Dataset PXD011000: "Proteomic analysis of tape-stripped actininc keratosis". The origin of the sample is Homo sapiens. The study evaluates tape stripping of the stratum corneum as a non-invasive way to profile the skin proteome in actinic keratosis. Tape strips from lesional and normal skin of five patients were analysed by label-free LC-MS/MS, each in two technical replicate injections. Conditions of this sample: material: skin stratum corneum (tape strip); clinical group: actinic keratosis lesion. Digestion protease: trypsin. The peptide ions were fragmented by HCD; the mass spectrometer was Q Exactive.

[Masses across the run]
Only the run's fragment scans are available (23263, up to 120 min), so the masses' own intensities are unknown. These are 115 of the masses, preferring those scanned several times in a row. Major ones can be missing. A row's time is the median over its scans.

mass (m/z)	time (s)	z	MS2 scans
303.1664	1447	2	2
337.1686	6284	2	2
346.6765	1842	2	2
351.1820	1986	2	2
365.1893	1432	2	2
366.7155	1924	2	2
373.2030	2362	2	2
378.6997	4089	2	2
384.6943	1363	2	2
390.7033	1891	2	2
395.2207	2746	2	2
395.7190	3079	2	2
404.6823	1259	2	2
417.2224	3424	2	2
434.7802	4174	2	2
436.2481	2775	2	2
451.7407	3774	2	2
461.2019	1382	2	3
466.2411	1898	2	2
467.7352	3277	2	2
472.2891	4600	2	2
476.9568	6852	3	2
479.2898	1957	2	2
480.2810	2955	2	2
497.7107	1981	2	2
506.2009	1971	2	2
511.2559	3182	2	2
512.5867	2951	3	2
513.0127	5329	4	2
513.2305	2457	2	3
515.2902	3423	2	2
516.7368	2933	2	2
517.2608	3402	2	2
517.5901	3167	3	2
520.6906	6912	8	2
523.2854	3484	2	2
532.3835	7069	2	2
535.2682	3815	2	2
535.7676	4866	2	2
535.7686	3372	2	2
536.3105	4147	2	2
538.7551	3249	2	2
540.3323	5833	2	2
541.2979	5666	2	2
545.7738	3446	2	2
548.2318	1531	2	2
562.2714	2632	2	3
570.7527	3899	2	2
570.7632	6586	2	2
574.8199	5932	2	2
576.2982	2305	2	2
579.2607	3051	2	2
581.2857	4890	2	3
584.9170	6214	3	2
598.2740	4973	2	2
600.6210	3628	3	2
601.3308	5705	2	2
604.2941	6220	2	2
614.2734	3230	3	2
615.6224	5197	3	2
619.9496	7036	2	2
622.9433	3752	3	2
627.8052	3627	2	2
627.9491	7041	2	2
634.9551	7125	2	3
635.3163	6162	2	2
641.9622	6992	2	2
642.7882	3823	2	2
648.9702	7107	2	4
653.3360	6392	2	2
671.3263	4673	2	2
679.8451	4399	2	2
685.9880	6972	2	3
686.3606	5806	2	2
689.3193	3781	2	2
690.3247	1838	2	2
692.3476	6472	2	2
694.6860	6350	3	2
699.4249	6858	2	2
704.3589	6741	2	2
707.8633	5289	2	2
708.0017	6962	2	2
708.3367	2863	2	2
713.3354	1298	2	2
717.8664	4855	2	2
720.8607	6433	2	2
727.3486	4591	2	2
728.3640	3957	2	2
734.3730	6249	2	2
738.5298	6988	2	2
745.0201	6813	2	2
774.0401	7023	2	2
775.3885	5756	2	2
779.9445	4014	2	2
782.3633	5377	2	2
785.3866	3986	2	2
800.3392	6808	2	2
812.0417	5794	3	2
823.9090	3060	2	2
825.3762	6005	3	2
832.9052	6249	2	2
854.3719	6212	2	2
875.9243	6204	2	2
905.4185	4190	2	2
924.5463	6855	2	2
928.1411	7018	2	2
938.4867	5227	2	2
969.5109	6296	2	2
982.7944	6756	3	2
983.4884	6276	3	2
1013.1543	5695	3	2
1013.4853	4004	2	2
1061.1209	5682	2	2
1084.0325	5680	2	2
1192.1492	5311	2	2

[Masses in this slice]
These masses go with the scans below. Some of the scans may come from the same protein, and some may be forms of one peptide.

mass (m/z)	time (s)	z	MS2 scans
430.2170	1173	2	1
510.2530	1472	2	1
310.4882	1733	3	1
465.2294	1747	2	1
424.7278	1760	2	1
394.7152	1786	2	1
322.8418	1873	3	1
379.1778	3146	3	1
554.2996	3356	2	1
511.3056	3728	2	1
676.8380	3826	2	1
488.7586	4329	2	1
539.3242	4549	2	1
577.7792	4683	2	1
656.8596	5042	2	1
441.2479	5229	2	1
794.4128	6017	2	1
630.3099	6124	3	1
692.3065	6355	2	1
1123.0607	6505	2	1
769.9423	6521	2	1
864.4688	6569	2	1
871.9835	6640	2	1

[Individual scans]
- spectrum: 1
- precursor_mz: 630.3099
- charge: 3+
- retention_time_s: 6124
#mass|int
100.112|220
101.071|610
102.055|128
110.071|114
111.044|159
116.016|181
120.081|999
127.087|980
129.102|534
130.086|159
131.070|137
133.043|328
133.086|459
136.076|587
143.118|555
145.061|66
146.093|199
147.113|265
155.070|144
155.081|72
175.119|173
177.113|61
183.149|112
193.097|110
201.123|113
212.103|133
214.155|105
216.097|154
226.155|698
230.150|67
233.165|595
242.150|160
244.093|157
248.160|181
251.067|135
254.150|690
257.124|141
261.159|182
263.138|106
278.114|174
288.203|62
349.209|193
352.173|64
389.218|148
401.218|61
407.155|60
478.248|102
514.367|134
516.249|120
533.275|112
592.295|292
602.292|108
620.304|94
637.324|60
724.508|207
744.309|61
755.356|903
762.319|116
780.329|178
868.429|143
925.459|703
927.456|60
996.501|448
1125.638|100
Rank 1: FLQGSSC[+57.0215]IAGIYNETTK (prob. 99%)
From: Desmoplakin (DSP, P15924)
Peaks accounted for:
147.113,y1
248.160,y2
349.209,y3
478.248,y4
592.295,y5
755.356,y6
868.429,y7
925.459,y8
996.501,y9
261.159,b2
389.218,b3
533.275,b5
620.304,b6
780.329,b7
129.102,y1-H2O
130.086,y1-NH3
230.150,y2-H2O
516.249,b5-NH3
602.292,b6-H2O
762.319,b7-H2O
233.165,a2
145.061,int(GS)
214.155,int(LQ-CO)
216.097,int(NE-CO)
242.150,int(LQ)
244.093,int(NE)
278.114,int(YN)
407.155,int(YNE)
101.071,immonium Q
102.055,immonium E
120.081,immonium F
133.043,immonium C(cam)
136.076,immonium Y

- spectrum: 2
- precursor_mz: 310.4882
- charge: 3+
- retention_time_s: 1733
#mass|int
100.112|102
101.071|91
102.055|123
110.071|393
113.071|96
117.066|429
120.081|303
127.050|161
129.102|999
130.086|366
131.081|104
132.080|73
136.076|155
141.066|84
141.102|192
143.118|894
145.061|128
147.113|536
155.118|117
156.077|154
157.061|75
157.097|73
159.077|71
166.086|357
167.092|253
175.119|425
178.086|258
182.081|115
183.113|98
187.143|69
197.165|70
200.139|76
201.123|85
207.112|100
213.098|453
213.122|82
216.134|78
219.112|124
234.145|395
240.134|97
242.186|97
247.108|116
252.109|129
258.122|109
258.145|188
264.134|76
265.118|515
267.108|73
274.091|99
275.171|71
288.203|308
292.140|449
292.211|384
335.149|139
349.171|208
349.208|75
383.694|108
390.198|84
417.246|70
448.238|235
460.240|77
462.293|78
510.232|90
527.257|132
Rank 1: VM[+15.9949]GVNHEK (prob. 95%)
From: Glyceraldehyde-3-phosphate dehydrogenase (GAPDH, P04406)
Peaks accounted for:
147.113,y1
207.112,y3 2+
527.257,y4
264.134,y4 2+
247.108,b2
129.102,y1-H2O
130.086,y1-NH3
258.145,y2-H2O
510.232,y4-NH3
183.113,b2-CH4SO
240.134,b3-CH4SO
219.112,a2
102.055,immonium E
110.071,immonium H

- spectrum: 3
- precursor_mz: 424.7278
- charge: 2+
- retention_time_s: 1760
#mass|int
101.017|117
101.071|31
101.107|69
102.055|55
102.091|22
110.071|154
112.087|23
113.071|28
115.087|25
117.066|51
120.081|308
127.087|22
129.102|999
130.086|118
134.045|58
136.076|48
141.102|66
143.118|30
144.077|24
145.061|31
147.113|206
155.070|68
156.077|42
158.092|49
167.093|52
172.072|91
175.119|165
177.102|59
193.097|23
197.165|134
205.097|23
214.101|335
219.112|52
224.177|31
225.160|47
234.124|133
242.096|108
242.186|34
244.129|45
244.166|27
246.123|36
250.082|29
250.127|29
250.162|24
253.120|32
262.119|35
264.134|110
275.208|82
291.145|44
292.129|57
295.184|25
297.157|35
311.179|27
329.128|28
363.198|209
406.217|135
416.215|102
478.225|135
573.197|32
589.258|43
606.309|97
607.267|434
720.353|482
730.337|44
Rank 1: KLEDSTR (prob. 99%)
From: Desmoplakin (DSP, P15924)
Peaks accounted for:
175.119,y1
363.198,y3
478.225,y4
607.267,y5
720.353,y6
242.186,b2
158.092,y1-NH3
589.258,y5-H2O
224.177,b2-H2O
225.160,b2-NH3
101.107,a1
416.215,parent-NH3 2+
102.055,immonium E
112.087,immonium R-NH3

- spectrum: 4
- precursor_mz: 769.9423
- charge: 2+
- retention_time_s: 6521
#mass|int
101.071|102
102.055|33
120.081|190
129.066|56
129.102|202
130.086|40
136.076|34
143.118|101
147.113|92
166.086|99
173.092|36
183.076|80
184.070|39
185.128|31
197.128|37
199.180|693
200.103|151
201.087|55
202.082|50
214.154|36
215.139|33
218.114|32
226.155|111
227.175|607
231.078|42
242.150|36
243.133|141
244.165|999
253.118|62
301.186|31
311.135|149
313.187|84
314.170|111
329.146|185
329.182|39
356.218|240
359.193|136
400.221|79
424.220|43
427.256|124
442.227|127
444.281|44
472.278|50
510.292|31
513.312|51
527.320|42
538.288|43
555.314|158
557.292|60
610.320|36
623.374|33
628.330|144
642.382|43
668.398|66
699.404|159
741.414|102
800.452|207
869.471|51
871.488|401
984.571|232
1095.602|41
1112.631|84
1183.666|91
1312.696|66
Rank 1: LLEAQIATGGIIDPK (prob. 99%)
From: Desmoplakin (DSP, P15924)
Peaks accounted for:
147.113,y1
244.165,y2
359.193,y3
472.278,y4
642.382,y6
699.404,y7
800.452,y8
871.488,y9
984.571,y10
1112.631,y11
1183.666,y12
227.175,b2
356.218,b3
427.256,b4
555.314,b5
668.398,b6
129.102,y1-H2O
130.086,y1-NH3
226.155,y2-H2O
1095.602,y11-NH3
538.288,b5-NH3
199.180,a2
527.320,a5
173.092,int(AT)
183.076,int(EA-H2O)
185.128,int(IA)
200.103,int(AQ)
201.087,int(EA)
214.154,int(QI-CO)
215.139,int(LE-CO)
242.150,int(QI)
243.133,int(LE)
311.135,int(EAQ-H2O)
313.187,int(AQI)
314.170,int(LEA)
329.146,int(EAQ)
329.182,int(TGGI)
442.227,int(LEAQ)
101.071,immonium Q
102.055,immonium E

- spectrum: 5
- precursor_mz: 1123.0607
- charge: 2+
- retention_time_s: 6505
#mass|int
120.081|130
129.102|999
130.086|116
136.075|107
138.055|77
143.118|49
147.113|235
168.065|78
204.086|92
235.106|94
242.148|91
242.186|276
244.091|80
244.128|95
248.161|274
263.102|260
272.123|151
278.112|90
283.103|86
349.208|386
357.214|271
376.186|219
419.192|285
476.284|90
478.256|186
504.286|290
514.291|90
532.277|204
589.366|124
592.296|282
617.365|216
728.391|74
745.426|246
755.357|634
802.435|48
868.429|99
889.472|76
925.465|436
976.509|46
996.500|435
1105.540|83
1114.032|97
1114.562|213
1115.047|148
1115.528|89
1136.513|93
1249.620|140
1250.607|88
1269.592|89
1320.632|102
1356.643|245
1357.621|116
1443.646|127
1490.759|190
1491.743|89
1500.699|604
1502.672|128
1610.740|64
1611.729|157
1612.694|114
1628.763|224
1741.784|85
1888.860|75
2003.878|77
Against scan 1, the neutral mass is about 356.20 Da heavier. The peaks in common include that scan's y2, y3, y4, y5, y6, y7, y8 and y9. Shifted by that mass: scan 1's b2 to 617.365 (b5 here), b3 to 745.426 (b6 here), b5 to 889.472 (b8 here), b6 to 976.509 (b9 here).
Rank 1: IKDFLQGSSC[+57.0215]IAGIYNETTK (prob. 99%)
From: Desmoplakin (DSP, P15924)
Peaks accounted for:
147.113,y1
248.161,y2
349.208,y3
478.256,y4
592.296,y5
755.357,y6
868.429,y7
925.465,y8
996.500,y9
1269.592,y11
1356.643,y12
1500.699,y14
1628.763,y15
242.186,b2
357.214,b3
504.286,b4
617.365,b5
745.426,b6
802.435,b7
889.472,b8
976.509,b9
1249.620,b11
1490.759,b14
129.102,y1-H2O
130.086,y1-NH3
1610.740,y15-H2O
1611.729,y15-NH3
728.391,b6-NH3
476.284,a4
1114.562,parent-NH3 2+
235.106,int(DF-CO)
242.148,int(LQ)
244.091,int(NE)
244.128,int(KD)
263.102,int(DF)
278.112,int(YN)
376.186,int(DFL)
120.081,immonium F
136.075,immonium Y

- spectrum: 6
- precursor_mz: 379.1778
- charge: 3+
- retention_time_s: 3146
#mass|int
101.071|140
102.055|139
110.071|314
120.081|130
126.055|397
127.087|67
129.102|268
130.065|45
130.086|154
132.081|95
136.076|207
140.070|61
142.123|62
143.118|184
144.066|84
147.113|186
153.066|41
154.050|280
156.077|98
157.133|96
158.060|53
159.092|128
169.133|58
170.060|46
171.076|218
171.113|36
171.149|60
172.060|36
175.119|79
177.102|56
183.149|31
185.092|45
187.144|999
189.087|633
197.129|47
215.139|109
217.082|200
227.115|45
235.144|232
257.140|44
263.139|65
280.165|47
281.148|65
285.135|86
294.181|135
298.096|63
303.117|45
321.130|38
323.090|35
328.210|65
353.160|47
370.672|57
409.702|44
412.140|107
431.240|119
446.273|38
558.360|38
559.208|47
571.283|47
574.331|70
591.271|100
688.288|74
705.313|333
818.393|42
Rank 1: SETINC[+57.0215]HFK (prob. 99%)
From: Serpin B7 (SERPINB7, O75635)
Peaks accounted for:
147.113,y1
294.181,y2
431.240,y3
591.271,y4
705.313,y5
353.160,y5 2+
818.393,y6
409.702,y6 2+
217.082,b2
129.102,y1-H2O
130.086,y1-NH3
688.288,y5-NH3
189.087,a2
412.140,int(NC[+57.0215]H)
559.208,int(NC[+57.0215]HF)
102.055,immonium E
110.071,immonium H
120.081,immonium F

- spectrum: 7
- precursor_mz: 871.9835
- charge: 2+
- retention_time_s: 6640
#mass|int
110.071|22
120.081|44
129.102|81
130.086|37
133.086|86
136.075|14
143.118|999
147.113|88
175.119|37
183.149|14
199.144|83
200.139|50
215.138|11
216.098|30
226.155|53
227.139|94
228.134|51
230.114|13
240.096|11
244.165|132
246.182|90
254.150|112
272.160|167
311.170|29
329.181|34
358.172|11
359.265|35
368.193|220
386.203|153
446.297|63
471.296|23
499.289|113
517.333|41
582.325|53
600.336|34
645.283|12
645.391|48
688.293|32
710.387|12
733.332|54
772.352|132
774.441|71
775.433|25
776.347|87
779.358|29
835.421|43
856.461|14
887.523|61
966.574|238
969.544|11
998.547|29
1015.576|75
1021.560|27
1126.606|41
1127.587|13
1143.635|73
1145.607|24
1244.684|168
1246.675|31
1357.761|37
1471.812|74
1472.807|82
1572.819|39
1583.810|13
Rank 1: [+57.0215]-ITNLTQQLEQASIVK (prob. 70%)
From: Desmoplakin (DSP, P15924), if the peptide is right
Peaks accounted for:
147.113,y1
246.182,y2
359.265,y3
446.297,y4
517.333,y5
645.391,y6
774.441,y7
887.523,y8
1015.576,y9
1143.635,y10
1244.684,y11
1357.761,y12
1471.812,y13
272.160,b2
386.203,b3
499.289,b4
600.336,b5
856.461,b7
969.544,b8
129.102,y1-H2O
130.086,y1-NH3
998.547,y9-NH3
1126.606,y10-NH3
254.150,b2-H2O
368.193,b3-H2O
582.325,b5-H2O
710.387,b6-H2O
143.118,a1
244.165,a2
471.296,a4
200.139,int(NL-CO)
215.138,int(LT)
216.098,int(TN)
228.134,int(NL)
230.114,int(TQ)
311.170,int(TNL-H2O)
329.181,int(TNL)
358.172,int(TQQ)
1472.807,y13 isotope

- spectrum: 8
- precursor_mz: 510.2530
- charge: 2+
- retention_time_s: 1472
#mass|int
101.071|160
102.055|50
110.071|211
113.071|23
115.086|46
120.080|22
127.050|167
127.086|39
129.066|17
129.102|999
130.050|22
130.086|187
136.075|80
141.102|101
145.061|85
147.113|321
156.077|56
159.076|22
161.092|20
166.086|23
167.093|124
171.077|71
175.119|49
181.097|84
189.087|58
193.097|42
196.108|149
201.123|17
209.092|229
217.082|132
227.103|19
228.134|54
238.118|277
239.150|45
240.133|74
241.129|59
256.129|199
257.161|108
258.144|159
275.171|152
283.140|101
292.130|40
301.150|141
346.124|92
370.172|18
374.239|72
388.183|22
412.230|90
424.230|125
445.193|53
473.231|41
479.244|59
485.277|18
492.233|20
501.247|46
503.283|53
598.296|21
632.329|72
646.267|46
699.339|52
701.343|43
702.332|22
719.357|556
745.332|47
Rank 1: [+57.0215]-DKSEEVQK (prob. 85%)
From: Desmoplakin (DSP, P15924)
Peaks accounted for:
147.113,y1
275.171,y2
374.239,y3
503.283,y4
632.329,y5
719.357,y6
424.230,y7 2+
301.150,b2
388.183,b3
646.267,b5
745.332,b6
129.102,y1-H2O
130.086,y1-NH3
257.161,y2-H2O
258.144,y2-NH3
485.277,y4-H2O
701.343,y6-H2O
702.332,y6-NH3
283.140,b2-H2O
370.172,b3-H2O
145.061,a1
501.247,parent-H2O 2+
346.124,int(SEE)
445.193,int(SEEV)
101.071,immonium Q
102.055,immonium E

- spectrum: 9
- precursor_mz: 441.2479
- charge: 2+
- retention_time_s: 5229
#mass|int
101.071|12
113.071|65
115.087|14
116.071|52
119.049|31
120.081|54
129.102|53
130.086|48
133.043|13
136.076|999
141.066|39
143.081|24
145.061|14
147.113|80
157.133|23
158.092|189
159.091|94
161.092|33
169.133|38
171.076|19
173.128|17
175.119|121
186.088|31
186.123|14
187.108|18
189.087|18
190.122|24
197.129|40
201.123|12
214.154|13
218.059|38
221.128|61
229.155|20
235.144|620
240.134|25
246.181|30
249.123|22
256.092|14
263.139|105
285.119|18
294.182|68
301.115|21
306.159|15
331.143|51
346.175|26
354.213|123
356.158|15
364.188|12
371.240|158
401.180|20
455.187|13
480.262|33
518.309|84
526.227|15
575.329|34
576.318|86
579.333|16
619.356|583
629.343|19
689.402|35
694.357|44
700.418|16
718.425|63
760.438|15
Rank 1: YVTFPVR (prob. 98%)
From: Proteolipid protein 2 (PLP2, Q04941)
Peaks accounted for:
175.119,y1
371.240,y3
518.309,y4
619.356,y5
718.425,y6
263.139,b2
364.188,b3
158.092,y1-NH3
354.213,y3-NH3
700.418,y6-H2O
346.175,b3-H2O
235.144,a2
169.133,int(PV-CO)
173.128,int(VT-CO)
197.129,int(PV)
201.123,int(VT)
221.128,int(TF-CO)
249.123,int(TF)
120.081,immonium F
136.076,immonium Y

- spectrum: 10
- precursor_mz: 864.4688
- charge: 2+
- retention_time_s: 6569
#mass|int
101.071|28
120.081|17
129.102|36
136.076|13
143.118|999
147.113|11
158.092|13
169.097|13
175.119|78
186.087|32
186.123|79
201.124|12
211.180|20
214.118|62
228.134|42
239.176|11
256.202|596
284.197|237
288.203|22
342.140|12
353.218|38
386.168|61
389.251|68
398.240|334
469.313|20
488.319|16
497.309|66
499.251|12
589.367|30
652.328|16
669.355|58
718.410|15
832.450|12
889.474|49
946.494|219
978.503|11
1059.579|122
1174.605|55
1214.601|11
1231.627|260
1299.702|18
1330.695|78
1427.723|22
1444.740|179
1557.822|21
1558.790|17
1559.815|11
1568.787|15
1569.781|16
Rank 1: [+57.0215]-ILNVGDIGGNETVTLR (prob. 80%)
From: Protein-glutamine gamma-glutamyltransferase K (TGM1, P22735), if the peptide is right
Peaks accounted for:
175.119,y1
288.203,y2
389.251,y3
488.319,y4
589.367,y5
718.410,y6
832.450,y7
889.474,y8
946.494,y9
1059.579,y10
1174.605,y11
1231.627,y12
1330.695,y13
1444.740,y14
1557.822,y15
284.197,b2
398.240,b3
497.309,b4
669.355,b6
158.092,y1-NH3
1214.601,y12-NH3
1427.723,y14-NH3
652.328,b6-NH3
143.118,a1
256.202,a2
469.313,a4
186.123,int(NV-CO)
201.124,int(TV)
214.118,int(NV)
228.134,int(LN)
386.168,int(NVGD)

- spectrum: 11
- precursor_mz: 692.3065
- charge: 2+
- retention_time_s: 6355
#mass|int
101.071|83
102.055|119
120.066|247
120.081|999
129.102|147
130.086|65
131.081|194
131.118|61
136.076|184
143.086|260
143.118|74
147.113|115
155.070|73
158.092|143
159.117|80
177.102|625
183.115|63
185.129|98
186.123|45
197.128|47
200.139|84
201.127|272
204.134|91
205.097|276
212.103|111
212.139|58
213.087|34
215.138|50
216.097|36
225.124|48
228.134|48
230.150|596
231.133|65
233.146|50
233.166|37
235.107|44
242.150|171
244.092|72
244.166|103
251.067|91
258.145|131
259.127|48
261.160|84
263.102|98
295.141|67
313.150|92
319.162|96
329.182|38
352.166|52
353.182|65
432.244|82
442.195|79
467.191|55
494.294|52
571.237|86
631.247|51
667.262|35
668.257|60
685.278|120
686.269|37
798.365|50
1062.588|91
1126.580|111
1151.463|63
Rank 1: GFFDPNTEENLT (prob. 70%)
From: Desmoplakin (DSP, P15924) (or a close relative), if the peptide is right
Peaks accounted for:
120.066,y1
233.146,y2
205.097,b2
352.166,b3
467.191,b4
1151.463,b10
102.055,y1-H2O
215.138,y2-H2O
329.182,y3-H2O
177.102,a2
295.141,int(PNT-H2O)
313.150,int(PNT)
442.195,int(PNTE)
571.237,int(PNTEE)
685.278,int(PNTEEN)
120.081,immonium F

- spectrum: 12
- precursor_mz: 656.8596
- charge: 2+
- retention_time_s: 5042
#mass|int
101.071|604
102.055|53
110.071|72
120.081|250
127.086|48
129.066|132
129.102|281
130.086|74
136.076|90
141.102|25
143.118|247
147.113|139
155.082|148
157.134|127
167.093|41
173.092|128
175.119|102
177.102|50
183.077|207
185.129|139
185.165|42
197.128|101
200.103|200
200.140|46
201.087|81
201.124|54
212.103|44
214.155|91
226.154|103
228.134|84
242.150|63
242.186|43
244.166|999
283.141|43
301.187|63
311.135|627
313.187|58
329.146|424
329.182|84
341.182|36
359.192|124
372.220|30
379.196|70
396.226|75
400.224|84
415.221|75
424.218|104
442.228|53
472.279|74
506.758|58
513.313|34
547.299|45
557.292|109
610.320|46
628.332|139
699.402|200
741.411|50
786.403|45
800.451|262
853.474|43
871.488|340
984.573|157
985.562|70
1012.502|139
Against scan 4, the neutral mass is about 226.17 Da lighter. Shared peaks include that scan's y1, y2, y3, y4, y7, y8, y9 and y10. Moved by the same mass: scan 4's b4 to 201.087 (b2 here), b5 to 329.146 (b3 here), b6 to 442.228 (b4 here).
Rank 1: EAQIATGGIIDPK (prob. 99%)
From: Desmoplakin (DSP, P15924)
Peaks accounted for:
147.113,y1
244.166,y2
359.192,y3
472.279,y4
699.402,y7
800.451,y8
871.488,y9
984.573,y10
201.087,b2
329.146,b3
442.228,b4
129.102,y1-H2O
130.086,y1-NH3
226.154,y2-H2O
341.182,y3-H2O
853.474,y9-H2O
183.077,b2-H2O
311.135,b3-H2O
424.218,b4-H2O
102.055,a1
173.092,a2
157.134,int(IA-CO)
185.129,int(IA)
200.103,int(AQ)
214.155,int(QI-CO)
228.134,int(GGI)
242.150,int(QI)
313.187,int(AQI)
329.182,int(TGGI)
101.071,immonium Q

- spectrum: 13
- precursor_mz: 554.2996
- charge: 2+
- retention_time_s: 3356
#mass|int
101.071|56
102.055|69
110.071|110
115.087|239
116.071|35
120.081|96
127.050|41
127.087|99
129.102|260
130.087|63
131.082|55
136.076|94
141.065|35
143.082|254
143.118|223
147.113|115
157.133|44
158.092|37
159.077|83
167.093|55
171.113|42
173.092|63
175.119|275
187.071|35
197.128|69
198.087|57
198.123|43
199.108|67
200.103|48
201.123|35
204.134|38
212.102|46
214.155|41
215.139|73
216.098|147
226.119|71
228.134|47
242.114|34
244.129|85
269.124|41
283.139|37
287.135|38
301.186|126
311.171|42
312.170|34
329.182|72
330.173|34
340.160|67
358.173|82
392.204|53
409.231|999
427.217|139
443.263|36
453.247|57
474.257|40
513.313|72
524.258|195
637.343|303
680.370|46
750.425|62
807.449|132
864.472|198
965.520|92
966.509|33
Rank 1: AATGGIIDPHR (prob. 99%)
From: Desmoplakin (DSP, P15924)
Peaks accounted for:
175.119,y1
409.231,y3
524.258,y4
637.343,y5
750.425,y6
807.449,y7
864.472,y8
965.520,y9
143.082,b2
244.129,b3
358.173,b5
158.092,y1-NH3
392.204,y3-NH3
474.257,y9-H2O 2+
226.119,b3-H2O
283.139,b4-H2O
340.160,b5-H2O
453.247,b6-H2O
115.087,a2
131.082,int(TG-CO)
141.065,int(TG-H2O)
143.118,int(GI-CO)
159.077,int(TG)
171.113,int(GI)
173.092,int(AT)
198.087,int(TGG-H2O)
216.098,int(TGG)
228.134,int(GGI)
287.135,int(ATGG)
329.182,int(TGGI)
110.071,immonium H

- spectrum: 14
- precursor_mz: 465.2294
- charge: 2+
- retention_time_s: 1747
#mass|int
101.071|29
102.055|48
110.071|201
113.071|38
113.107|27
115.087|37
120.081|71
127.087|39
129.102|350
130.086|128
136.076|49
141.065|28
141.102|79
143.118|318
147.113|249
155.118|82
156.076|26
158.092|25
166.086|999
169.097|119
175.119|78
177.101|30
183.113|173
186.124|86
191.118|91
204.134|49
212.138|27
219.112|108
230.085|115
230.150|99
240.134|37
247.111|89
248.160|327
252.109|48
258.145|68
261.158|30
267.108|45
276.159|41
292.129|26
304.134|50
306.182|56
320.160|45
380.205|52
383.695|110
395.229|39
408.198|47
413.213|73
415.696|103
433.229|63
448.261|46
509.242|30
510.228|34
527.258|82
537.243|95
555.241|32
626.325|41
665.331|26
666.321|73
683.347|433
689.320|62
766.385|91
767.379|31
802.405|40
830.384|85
Same neutral mass as scan 2, in a different charge state and at about the same time. Recurring here: scan 2's b2, y1 and y4.
Rank 1: VM[+15.9949]GVNHEK (prob. 99%)
From: Glyceraldehyde-3-phosphate dehydrogenase (GAPDH, P04406)
Peaks accounted for:
147.113,y1
276.159,y2
413.213,y3
527.258,y4
626.325,y5
683.347,y6
830.384,y7
415.696,y7 2+
247.111,b2
304.134,b3
129.102,y1-H2O
130.086,y1-NH3
258.145,y2-H2O
509.242,y4-H2O
510.228,y4-NH3
665.331,y6-H2O
666.321,y6-NH3
766.385,y7-CH4SO
383.695,y7-CH4SO 2+
183.113,b2-CH4SO
240.134,b3-CH4SO
219.112,a2
433.229,parent-CH4SO 2+
408.198,int(GVNH)
102.055,immonium E
110.071,immonium H

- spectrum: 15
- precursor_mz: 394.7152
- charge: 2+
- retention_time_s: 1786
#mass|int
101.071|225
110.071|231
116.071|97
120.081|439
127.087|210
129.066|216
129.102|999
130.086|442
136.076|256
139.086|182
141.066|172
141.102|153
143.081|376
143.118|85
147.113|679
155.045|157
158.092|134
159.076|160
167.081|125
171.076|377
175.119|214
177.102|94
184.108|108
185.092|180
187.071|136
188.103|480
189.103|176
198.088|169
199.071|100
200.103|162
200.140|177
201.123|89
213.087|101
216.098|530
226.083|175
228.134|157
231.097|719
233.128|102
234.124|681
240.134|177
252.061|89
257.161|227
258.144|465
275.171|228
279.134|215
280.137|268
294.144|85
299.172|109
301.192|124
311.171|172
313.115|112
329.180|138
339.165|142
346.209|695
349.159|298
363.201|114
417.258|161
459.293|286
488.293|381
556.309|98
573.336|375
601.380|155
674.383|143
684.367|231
Rank 1: NTNIAQK (prob. 99%)
From: Desmoplakin (DSP, P15924)
Peaks accounted for:
147.113,y1
275.171,y2
346.209,y3
459.293,y4
573.336,y5
674.383,y6
216.098,b2
129.102,y1-H2O
130.086,y1-NH3
257.161,y2-H2O
258.144,y2-NH3
329.180,y3-NH3
556.309,y5-NH3
198.088,b2-H2O
199.071,b2-NH3
313.115,b3-NH3
188.103,a2
299.172,int(NIA)
101.071,immonium Q

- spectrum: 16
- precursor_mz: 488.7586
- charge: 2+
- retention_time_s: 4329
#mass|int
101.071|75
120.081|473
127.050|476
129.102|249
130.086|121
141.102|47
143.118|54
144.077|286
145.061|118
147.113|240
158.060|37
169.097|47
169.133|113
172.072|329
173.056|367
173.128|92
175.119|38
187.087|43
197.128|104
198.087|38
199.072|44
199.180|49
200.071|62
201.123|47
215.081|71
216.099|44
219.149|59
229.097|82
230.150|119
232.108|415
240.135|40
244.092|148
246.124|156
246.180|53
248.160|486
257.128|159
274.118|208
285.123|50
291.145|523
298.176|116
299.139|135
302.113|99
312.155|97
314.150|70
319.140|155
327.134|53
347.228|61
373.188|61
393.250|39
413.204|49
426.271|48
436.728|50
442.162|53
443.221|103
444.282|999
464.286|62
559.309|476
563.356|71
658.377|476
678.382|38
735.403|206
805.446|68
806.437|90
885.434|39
Rank 1: [+57.0215]-NFVDPVTK (prob. 85%)
From: Desmoplakin (DSP, P15924)
Peaks accounted for:
147.113,y1
248.160,y2
347.228,y3
444.282,y4
559.309,y5
658.377,y6
805.446,y7
172.072,b1
319.140,b2
129.102,y1-H2O
130.086,y1-NH3
230.150,y2-H2O
426.271,y4-H2O
302.113,b2-NH3
144.077,a1
291.145,a2
169.133,int(PV-CO)
173.128,int(VT-CO)
197.128,int(PV)
201.123,int(VT)
298.176,int(PVT)
312.155,int(VDP)
413.204,int(DPVT)
120.081,immonium F

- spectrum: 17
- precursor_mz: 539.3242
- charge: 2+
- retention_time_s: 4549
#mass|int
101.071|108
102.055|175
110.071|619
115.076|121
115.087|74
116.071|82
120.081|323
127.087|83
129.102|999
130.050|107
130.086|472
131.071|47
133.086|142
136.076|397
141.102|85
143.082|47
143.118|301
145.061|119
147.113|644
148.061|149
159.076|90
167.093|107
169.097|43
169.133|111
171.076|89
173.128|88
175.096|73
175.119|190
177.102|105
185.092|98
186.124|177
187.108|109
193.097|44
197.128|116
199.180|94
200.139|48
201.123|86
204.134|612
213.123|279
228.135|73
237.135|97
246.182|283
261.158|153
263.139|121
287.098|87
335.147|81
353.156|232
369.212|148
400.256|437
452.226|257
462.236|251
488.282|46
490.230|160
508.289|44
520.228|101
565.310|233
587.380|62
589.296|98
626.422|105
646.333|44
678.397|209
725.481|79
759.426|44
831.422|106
Rank 1: GTH[+57.0215]VIIPVGK (prob. 65%); [+57.0215]-GTHVIIPVGK (prob. 10%)
Same sequence; the site is what is uncertain.
From: Protein-glutamine gamma-glutamyltransferase K (TGM1, P22735), if the peptide is right
Fragments explained for the first candidate:
147.113,y1
204.134,y2
400.256,y4
626.422,y6
159.076,b2
353.156,b3
452.226,b4
565.310,b5
678.397,b6
129.102,y1-H2O
130.086,y1-NH3
186.124,y2-H2O
187.108,y2-NH3
335.147,b3-H2O
508.289,int(TH[+57.0215]VI)
110.071,immonium H

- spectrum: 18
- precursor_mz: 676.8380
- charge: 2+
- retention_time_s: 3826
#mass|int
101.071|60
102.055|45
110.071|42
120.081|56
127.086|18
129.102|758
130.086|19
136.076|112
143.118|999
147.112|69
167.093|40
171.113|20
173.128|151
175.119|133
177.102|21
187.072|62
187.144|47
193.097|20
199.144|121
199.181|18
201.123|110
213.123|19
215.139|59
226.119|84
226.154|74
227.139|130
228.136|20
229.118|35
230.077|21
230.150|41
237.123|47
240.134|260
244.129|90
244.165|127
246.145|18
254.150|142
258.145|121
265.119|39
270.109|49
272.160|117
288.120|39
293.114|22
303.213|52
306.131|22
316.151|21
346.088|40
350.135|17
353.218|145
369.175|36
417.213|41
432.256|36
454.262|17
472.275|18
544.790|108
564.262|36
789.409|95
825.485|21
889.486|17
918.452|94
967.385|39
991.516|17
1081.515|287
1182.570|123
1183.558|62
Rank 1: [+57.0215]-LTYEIEDEKR (prob. 85%)
From: Desmoplakin (DSP, P15924)
Peaks accounted for:
175.119,y1
303.213,y2
432.256,y3
789.409,y6
918.452,y7
1081.515,y8
1182.570,y9
171.113,b1
272.160,b2
564.262,b4
254.150,b2-H2O
417.213,b3-H2O
143.118,a1
244.165,a2
230.150,int(EK-CO)
237.123,int(TY-CO)
240.134,int(EK-H2O)
258.145,int(EK)
265.119,int(TY)
293.114,int(YE)
102.055,immonium E
136.076,immonium Y

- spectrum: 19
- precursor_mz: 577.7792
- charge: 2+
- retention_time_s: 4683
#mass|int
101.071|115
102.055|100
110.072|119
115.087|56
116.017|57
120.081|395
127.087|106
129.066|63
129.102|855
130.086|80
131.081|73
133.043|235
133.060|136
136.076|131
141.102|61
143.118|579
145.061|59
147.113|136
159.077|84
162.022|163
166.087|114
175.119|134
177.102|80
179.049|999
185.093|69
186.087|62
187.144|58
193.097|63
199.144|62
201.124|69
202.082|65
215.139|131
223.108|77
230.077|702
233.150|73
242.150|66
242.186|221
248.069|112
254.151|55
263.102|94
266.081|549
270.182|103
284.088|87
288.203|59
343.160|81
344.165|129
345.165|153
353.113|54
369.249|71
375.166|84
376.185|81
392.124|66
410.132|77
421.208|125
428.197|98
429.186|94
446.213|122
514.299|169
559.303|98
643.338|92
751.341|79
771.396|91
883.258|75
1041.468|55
Compared with scan 5, this peptide measures about 1090.56 Da lighter. The peaks in common include scan 5's b2. Moved by the same mass: that scan's y12 to 266.081 (y2 here), y14 to 410.132 (y4 here).
Rank 1: IKDFLQGSSC[+57.0215] (prob. 99%)
From: Desmoplakin (DSP, P15924)
Peaks accounted for:
179.049,y1
266.081,y2
353.113,y3
410.132,y4
1041.468,y9
242.186,b2
248.069,y2-H2O
392.124,y4-H2O
376.185,int(DFL)
101.071,immonium Q
120.081,immonium F
133.043,immonium C(cam)

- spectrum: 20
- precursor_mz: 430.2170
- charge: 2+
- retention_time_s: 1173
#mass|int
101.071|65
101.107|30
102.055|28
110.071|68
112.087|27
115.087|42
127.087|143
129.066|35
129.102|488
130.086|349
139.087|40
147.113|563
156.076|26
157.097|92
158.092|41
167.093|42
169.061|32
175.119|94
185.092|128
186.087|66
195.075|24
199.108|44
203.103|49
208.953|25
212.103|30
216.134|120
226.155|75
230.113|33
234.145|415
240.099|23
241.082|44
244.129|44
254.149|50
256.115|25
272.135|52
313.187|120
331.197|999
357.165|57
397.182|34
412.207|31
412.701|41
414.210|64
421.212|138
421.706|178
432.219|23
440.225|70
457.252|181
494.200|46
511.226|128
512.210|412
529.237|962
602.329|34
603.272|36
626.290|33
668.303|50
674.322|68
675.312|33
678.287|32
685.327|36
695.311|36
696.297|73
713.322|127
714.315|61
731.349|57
Rank 1: QERDPSK (prob. 98%)
From: Glyceraldehyde-3-phosphate dehydrogenase (GAPDH, P04406)
Peaks accounted for:
147.113,y1
234.145,y2
331.197,y3
602.329,y5
414.210,b3
529.237,b4
626.290,b5
713.322,b6
357.165,b6 2+
129.102,y1-H2O
130.086,y1-NH3
216.134,y2-H2O
313.187,y3-H2O
240.099,b2-H2O
241.082,b2-NH3
397.182,b3-NH3
511.226,b4-H2O
512.210,b4-NH3
256.115,b4-H2O 2+
695.311,b6-H2O
696.297,b6-NH3
101.071,a1
230.113,a2
685.327,a6
421.212,parent-H2O 2+
421.706,parent-NH3 2+
157.097,int(PS-CO)
185.092,int(PS)
272.135,int(RD)
101.107,immonium K
102.055,immonium E
112.087,immonium R-NH3

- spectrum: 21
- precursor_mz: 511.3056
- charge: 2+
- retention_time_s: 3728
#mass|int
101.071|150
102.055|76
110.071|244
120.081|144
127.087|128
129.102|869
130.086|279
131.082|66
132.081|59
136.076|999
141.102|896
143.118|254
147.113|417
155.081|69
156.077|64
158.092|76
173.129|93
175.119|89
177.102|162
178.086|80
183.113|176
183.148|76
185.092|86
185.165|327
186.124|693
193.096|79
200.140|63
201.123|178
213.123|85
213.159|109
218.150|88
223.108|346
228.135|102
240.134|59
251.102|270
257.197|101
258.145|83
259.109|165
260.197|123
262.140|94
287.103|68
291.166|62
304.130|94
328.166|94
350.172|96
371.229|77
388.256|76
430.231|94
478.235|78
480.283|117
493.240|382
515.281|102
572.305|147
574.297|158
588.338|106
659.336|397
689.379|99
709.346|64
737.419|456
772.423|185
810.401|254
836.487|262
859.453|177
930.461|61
Rank 1: [+57.0215]-KVSYVQLK (prob. 85%)
From: Desmoplakin (DSP, P15924)
Peaks accounted for:
147.113,y1
260.197,y2
388.256,y3
737.419,y6
836.487,y7
186.124,b1
129.102,y1-H2O
130.086,y1-NH3
371.229,y3-NH3
257.197,a2
350.172,int(VSY)
101.071,immonium Q
136.076,immonium Y

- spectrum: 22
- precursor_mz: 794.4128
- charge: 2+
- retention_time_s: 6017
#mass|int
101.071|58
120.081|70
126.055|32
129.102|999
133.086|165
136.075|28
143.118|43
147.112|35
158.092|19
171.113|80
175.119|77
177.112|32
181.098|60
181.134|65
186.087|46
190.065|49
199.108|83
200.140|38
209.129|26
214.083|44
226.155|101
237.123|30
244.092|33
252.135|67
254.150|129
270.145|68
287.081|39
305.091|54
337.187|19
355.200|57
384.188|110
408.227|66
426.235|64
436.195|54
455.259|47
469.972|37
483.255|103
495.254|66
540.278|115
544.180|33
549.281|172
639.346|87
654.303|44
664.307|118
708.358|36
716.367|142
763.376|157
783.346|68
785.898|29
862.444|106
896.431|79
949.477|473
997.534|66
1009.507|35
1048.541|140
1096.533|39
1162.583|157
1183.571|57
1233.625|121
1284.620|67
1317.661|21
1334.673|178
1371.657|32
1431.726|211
Rank 1: [+57.0215]-VPTANVSVVDLTC[+57.0215]R (prob. 80%)
From: Glyceraldehyde-3-phosphate dehydrogenase (GAPDH, P04406), if the peptide is right
Peaks accounted for:
175.119,y1
436.195,y3
549.281,y4
664.307,y5
763.376,y6
862.444,y7
949.477,y8
1048.541,y9
1162.583,y10
1233.625,y11
1334.673,y12
1431.726,y13
716.367,y13 2+
254.150,b2
355.200,b3
426.235,b4
540.278,b5
639.346,b6
158.092,y1-NH3
337.187,b3-H2O
408.227,b4-H2O
129.102,a1
226.155,a2
785.898,parent-NH3 2+
171.113,int(PT-CO)
181.098,int(PT-H2O)
186.087,int(AN)
199.108,int(PT)
252.135,int(PTA-H2O)
270.145,int(PTA)
384.188,int(PTAN)
483.255,int(PTANV)

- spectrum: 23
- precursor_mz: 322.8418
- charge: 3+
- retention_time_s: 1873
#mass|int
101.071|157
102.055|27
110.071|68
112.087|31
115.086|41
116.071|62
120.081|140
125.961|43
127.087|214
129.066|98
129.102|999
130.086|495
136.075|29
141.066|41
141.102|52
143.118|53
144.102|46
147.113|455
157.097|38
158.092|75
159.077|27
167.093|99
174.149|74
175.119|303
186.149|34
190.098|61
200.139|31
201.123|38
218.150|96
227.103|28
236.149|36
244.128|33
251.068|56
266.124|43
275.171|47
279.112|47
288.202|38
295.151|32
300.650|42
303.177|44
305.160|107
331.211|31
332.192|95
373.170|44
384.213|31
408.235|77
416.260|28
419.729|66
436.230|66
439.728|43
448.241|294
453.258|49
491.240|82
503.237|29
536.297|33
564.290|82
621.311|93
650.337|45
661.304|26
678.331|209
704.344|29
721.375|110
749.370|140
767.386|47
Rank 1: AGAH[+57.0215]LQGGAK (prob. 70%)
From: Glyceraldehyde-3-phosphate dehydrogenase (GAPDH, P04406), if the peptide is right
Peaks accounted for:
147.113,y1
218.150,y2
275.171,y3
332.192,y4
384.213,y7 2+
419.729,y8 2+
448.241,y9 2+
129.066,b2
749.370,b8
129.102,y1-H2O
130.086,y1-NH3
200.139,y2-H2O
201.123,y2-NH3
439.728,y9-NH3 2+
101.071,a2
721.375,a8
436.230,int(H[+57.0215]LQ)
110.071,immonium H

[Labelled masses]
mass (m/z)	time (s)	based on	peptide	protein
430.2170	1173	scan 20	QERDPSK	GAPDH
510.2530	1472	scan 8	[+57.0215]-DKSEEVQK	DSP
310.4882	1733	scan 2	VM[+15.9949]GVNHEK	GAPDH
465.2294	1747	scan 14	VM[+15.9949]GVNHEK	GAPDH
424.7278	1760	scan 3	KLEDSTR	DSP
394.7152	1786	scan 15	NTNIAQK	DSP
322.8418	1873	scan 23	AGAH[+57.0215]LQGGAK (uncertain)	GAPDH, if the peptide is right
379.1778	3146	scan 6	SETINC[+57.0215]HFK	SERPINB7
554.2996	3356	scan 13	AATGGIIDPHR	DSP
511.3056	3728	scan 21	[+57.0215]-KVSYVQLK	DSP
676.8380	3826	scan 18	[+57.0215]-LTYEIEDEKR	DSP
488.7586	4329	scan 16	[+57.0215]-NFVDPVTK	DSP
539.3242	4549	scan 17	GTH[+57.0215]VIIPVGK (uncertain)	TGM1, if the peptide is right
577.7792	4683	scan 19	IKDFLQGSSC[+57.0215]	DSP
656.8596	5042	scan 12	EAQIATGGIIDPK	DSP
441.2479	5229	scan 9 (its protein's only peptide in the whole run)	YVTFPVR	PLP2 (rests on one peptide)
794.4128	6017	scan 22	[+57.0215]-VPTANVSVVDLTC[+57.0215]R (uncertain)	GAPDH, if the peptide is right
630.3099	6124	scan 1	FLQGSSC[+57.0215]IAGIYNETTK	DSP
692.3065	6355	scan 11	GFFDPNTEENLT (uncertain)	DSP (or a close relative), if the peptide is right
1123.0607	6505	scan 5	IKDFLQGSSC[+57.0215]IAGIYNETTK	DSP
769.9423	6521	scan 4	LLEAQIATGGIIDPK	DSP
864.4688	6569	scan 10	[+57.0215]-ILNVGDIGGNETVTLR (uncertain)	TGM1, if the peptide is right
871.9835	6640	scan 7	[+57.0215]-ITNLTQQLEQASIVK (uncertain)	DSP, if the peptide is right

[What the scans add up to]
- Scans 1, 3, 4, 5, 8, 12, 13, 15, 16, 18, 19 and 21: 12 peptides of Desmoplakin (DSP, P15924). These scans cover residues 302-308, 942-949, 1114-1123, 1916-1922, 2053-2063, 2171-2178, 2180-2187, 2250-2269 and 2367-2381 of its 2871 residues. Scans 7 and 11 may belong here too.
- Scans 2, 14 and 20: 2 peptides of Glyceraldehyde-3-phosphate dehydrogenase (GAPDH, P04406). These scans cover residues 78-84 and 132-139 of its 335 residues. Scans 22 and 23 may belong here too.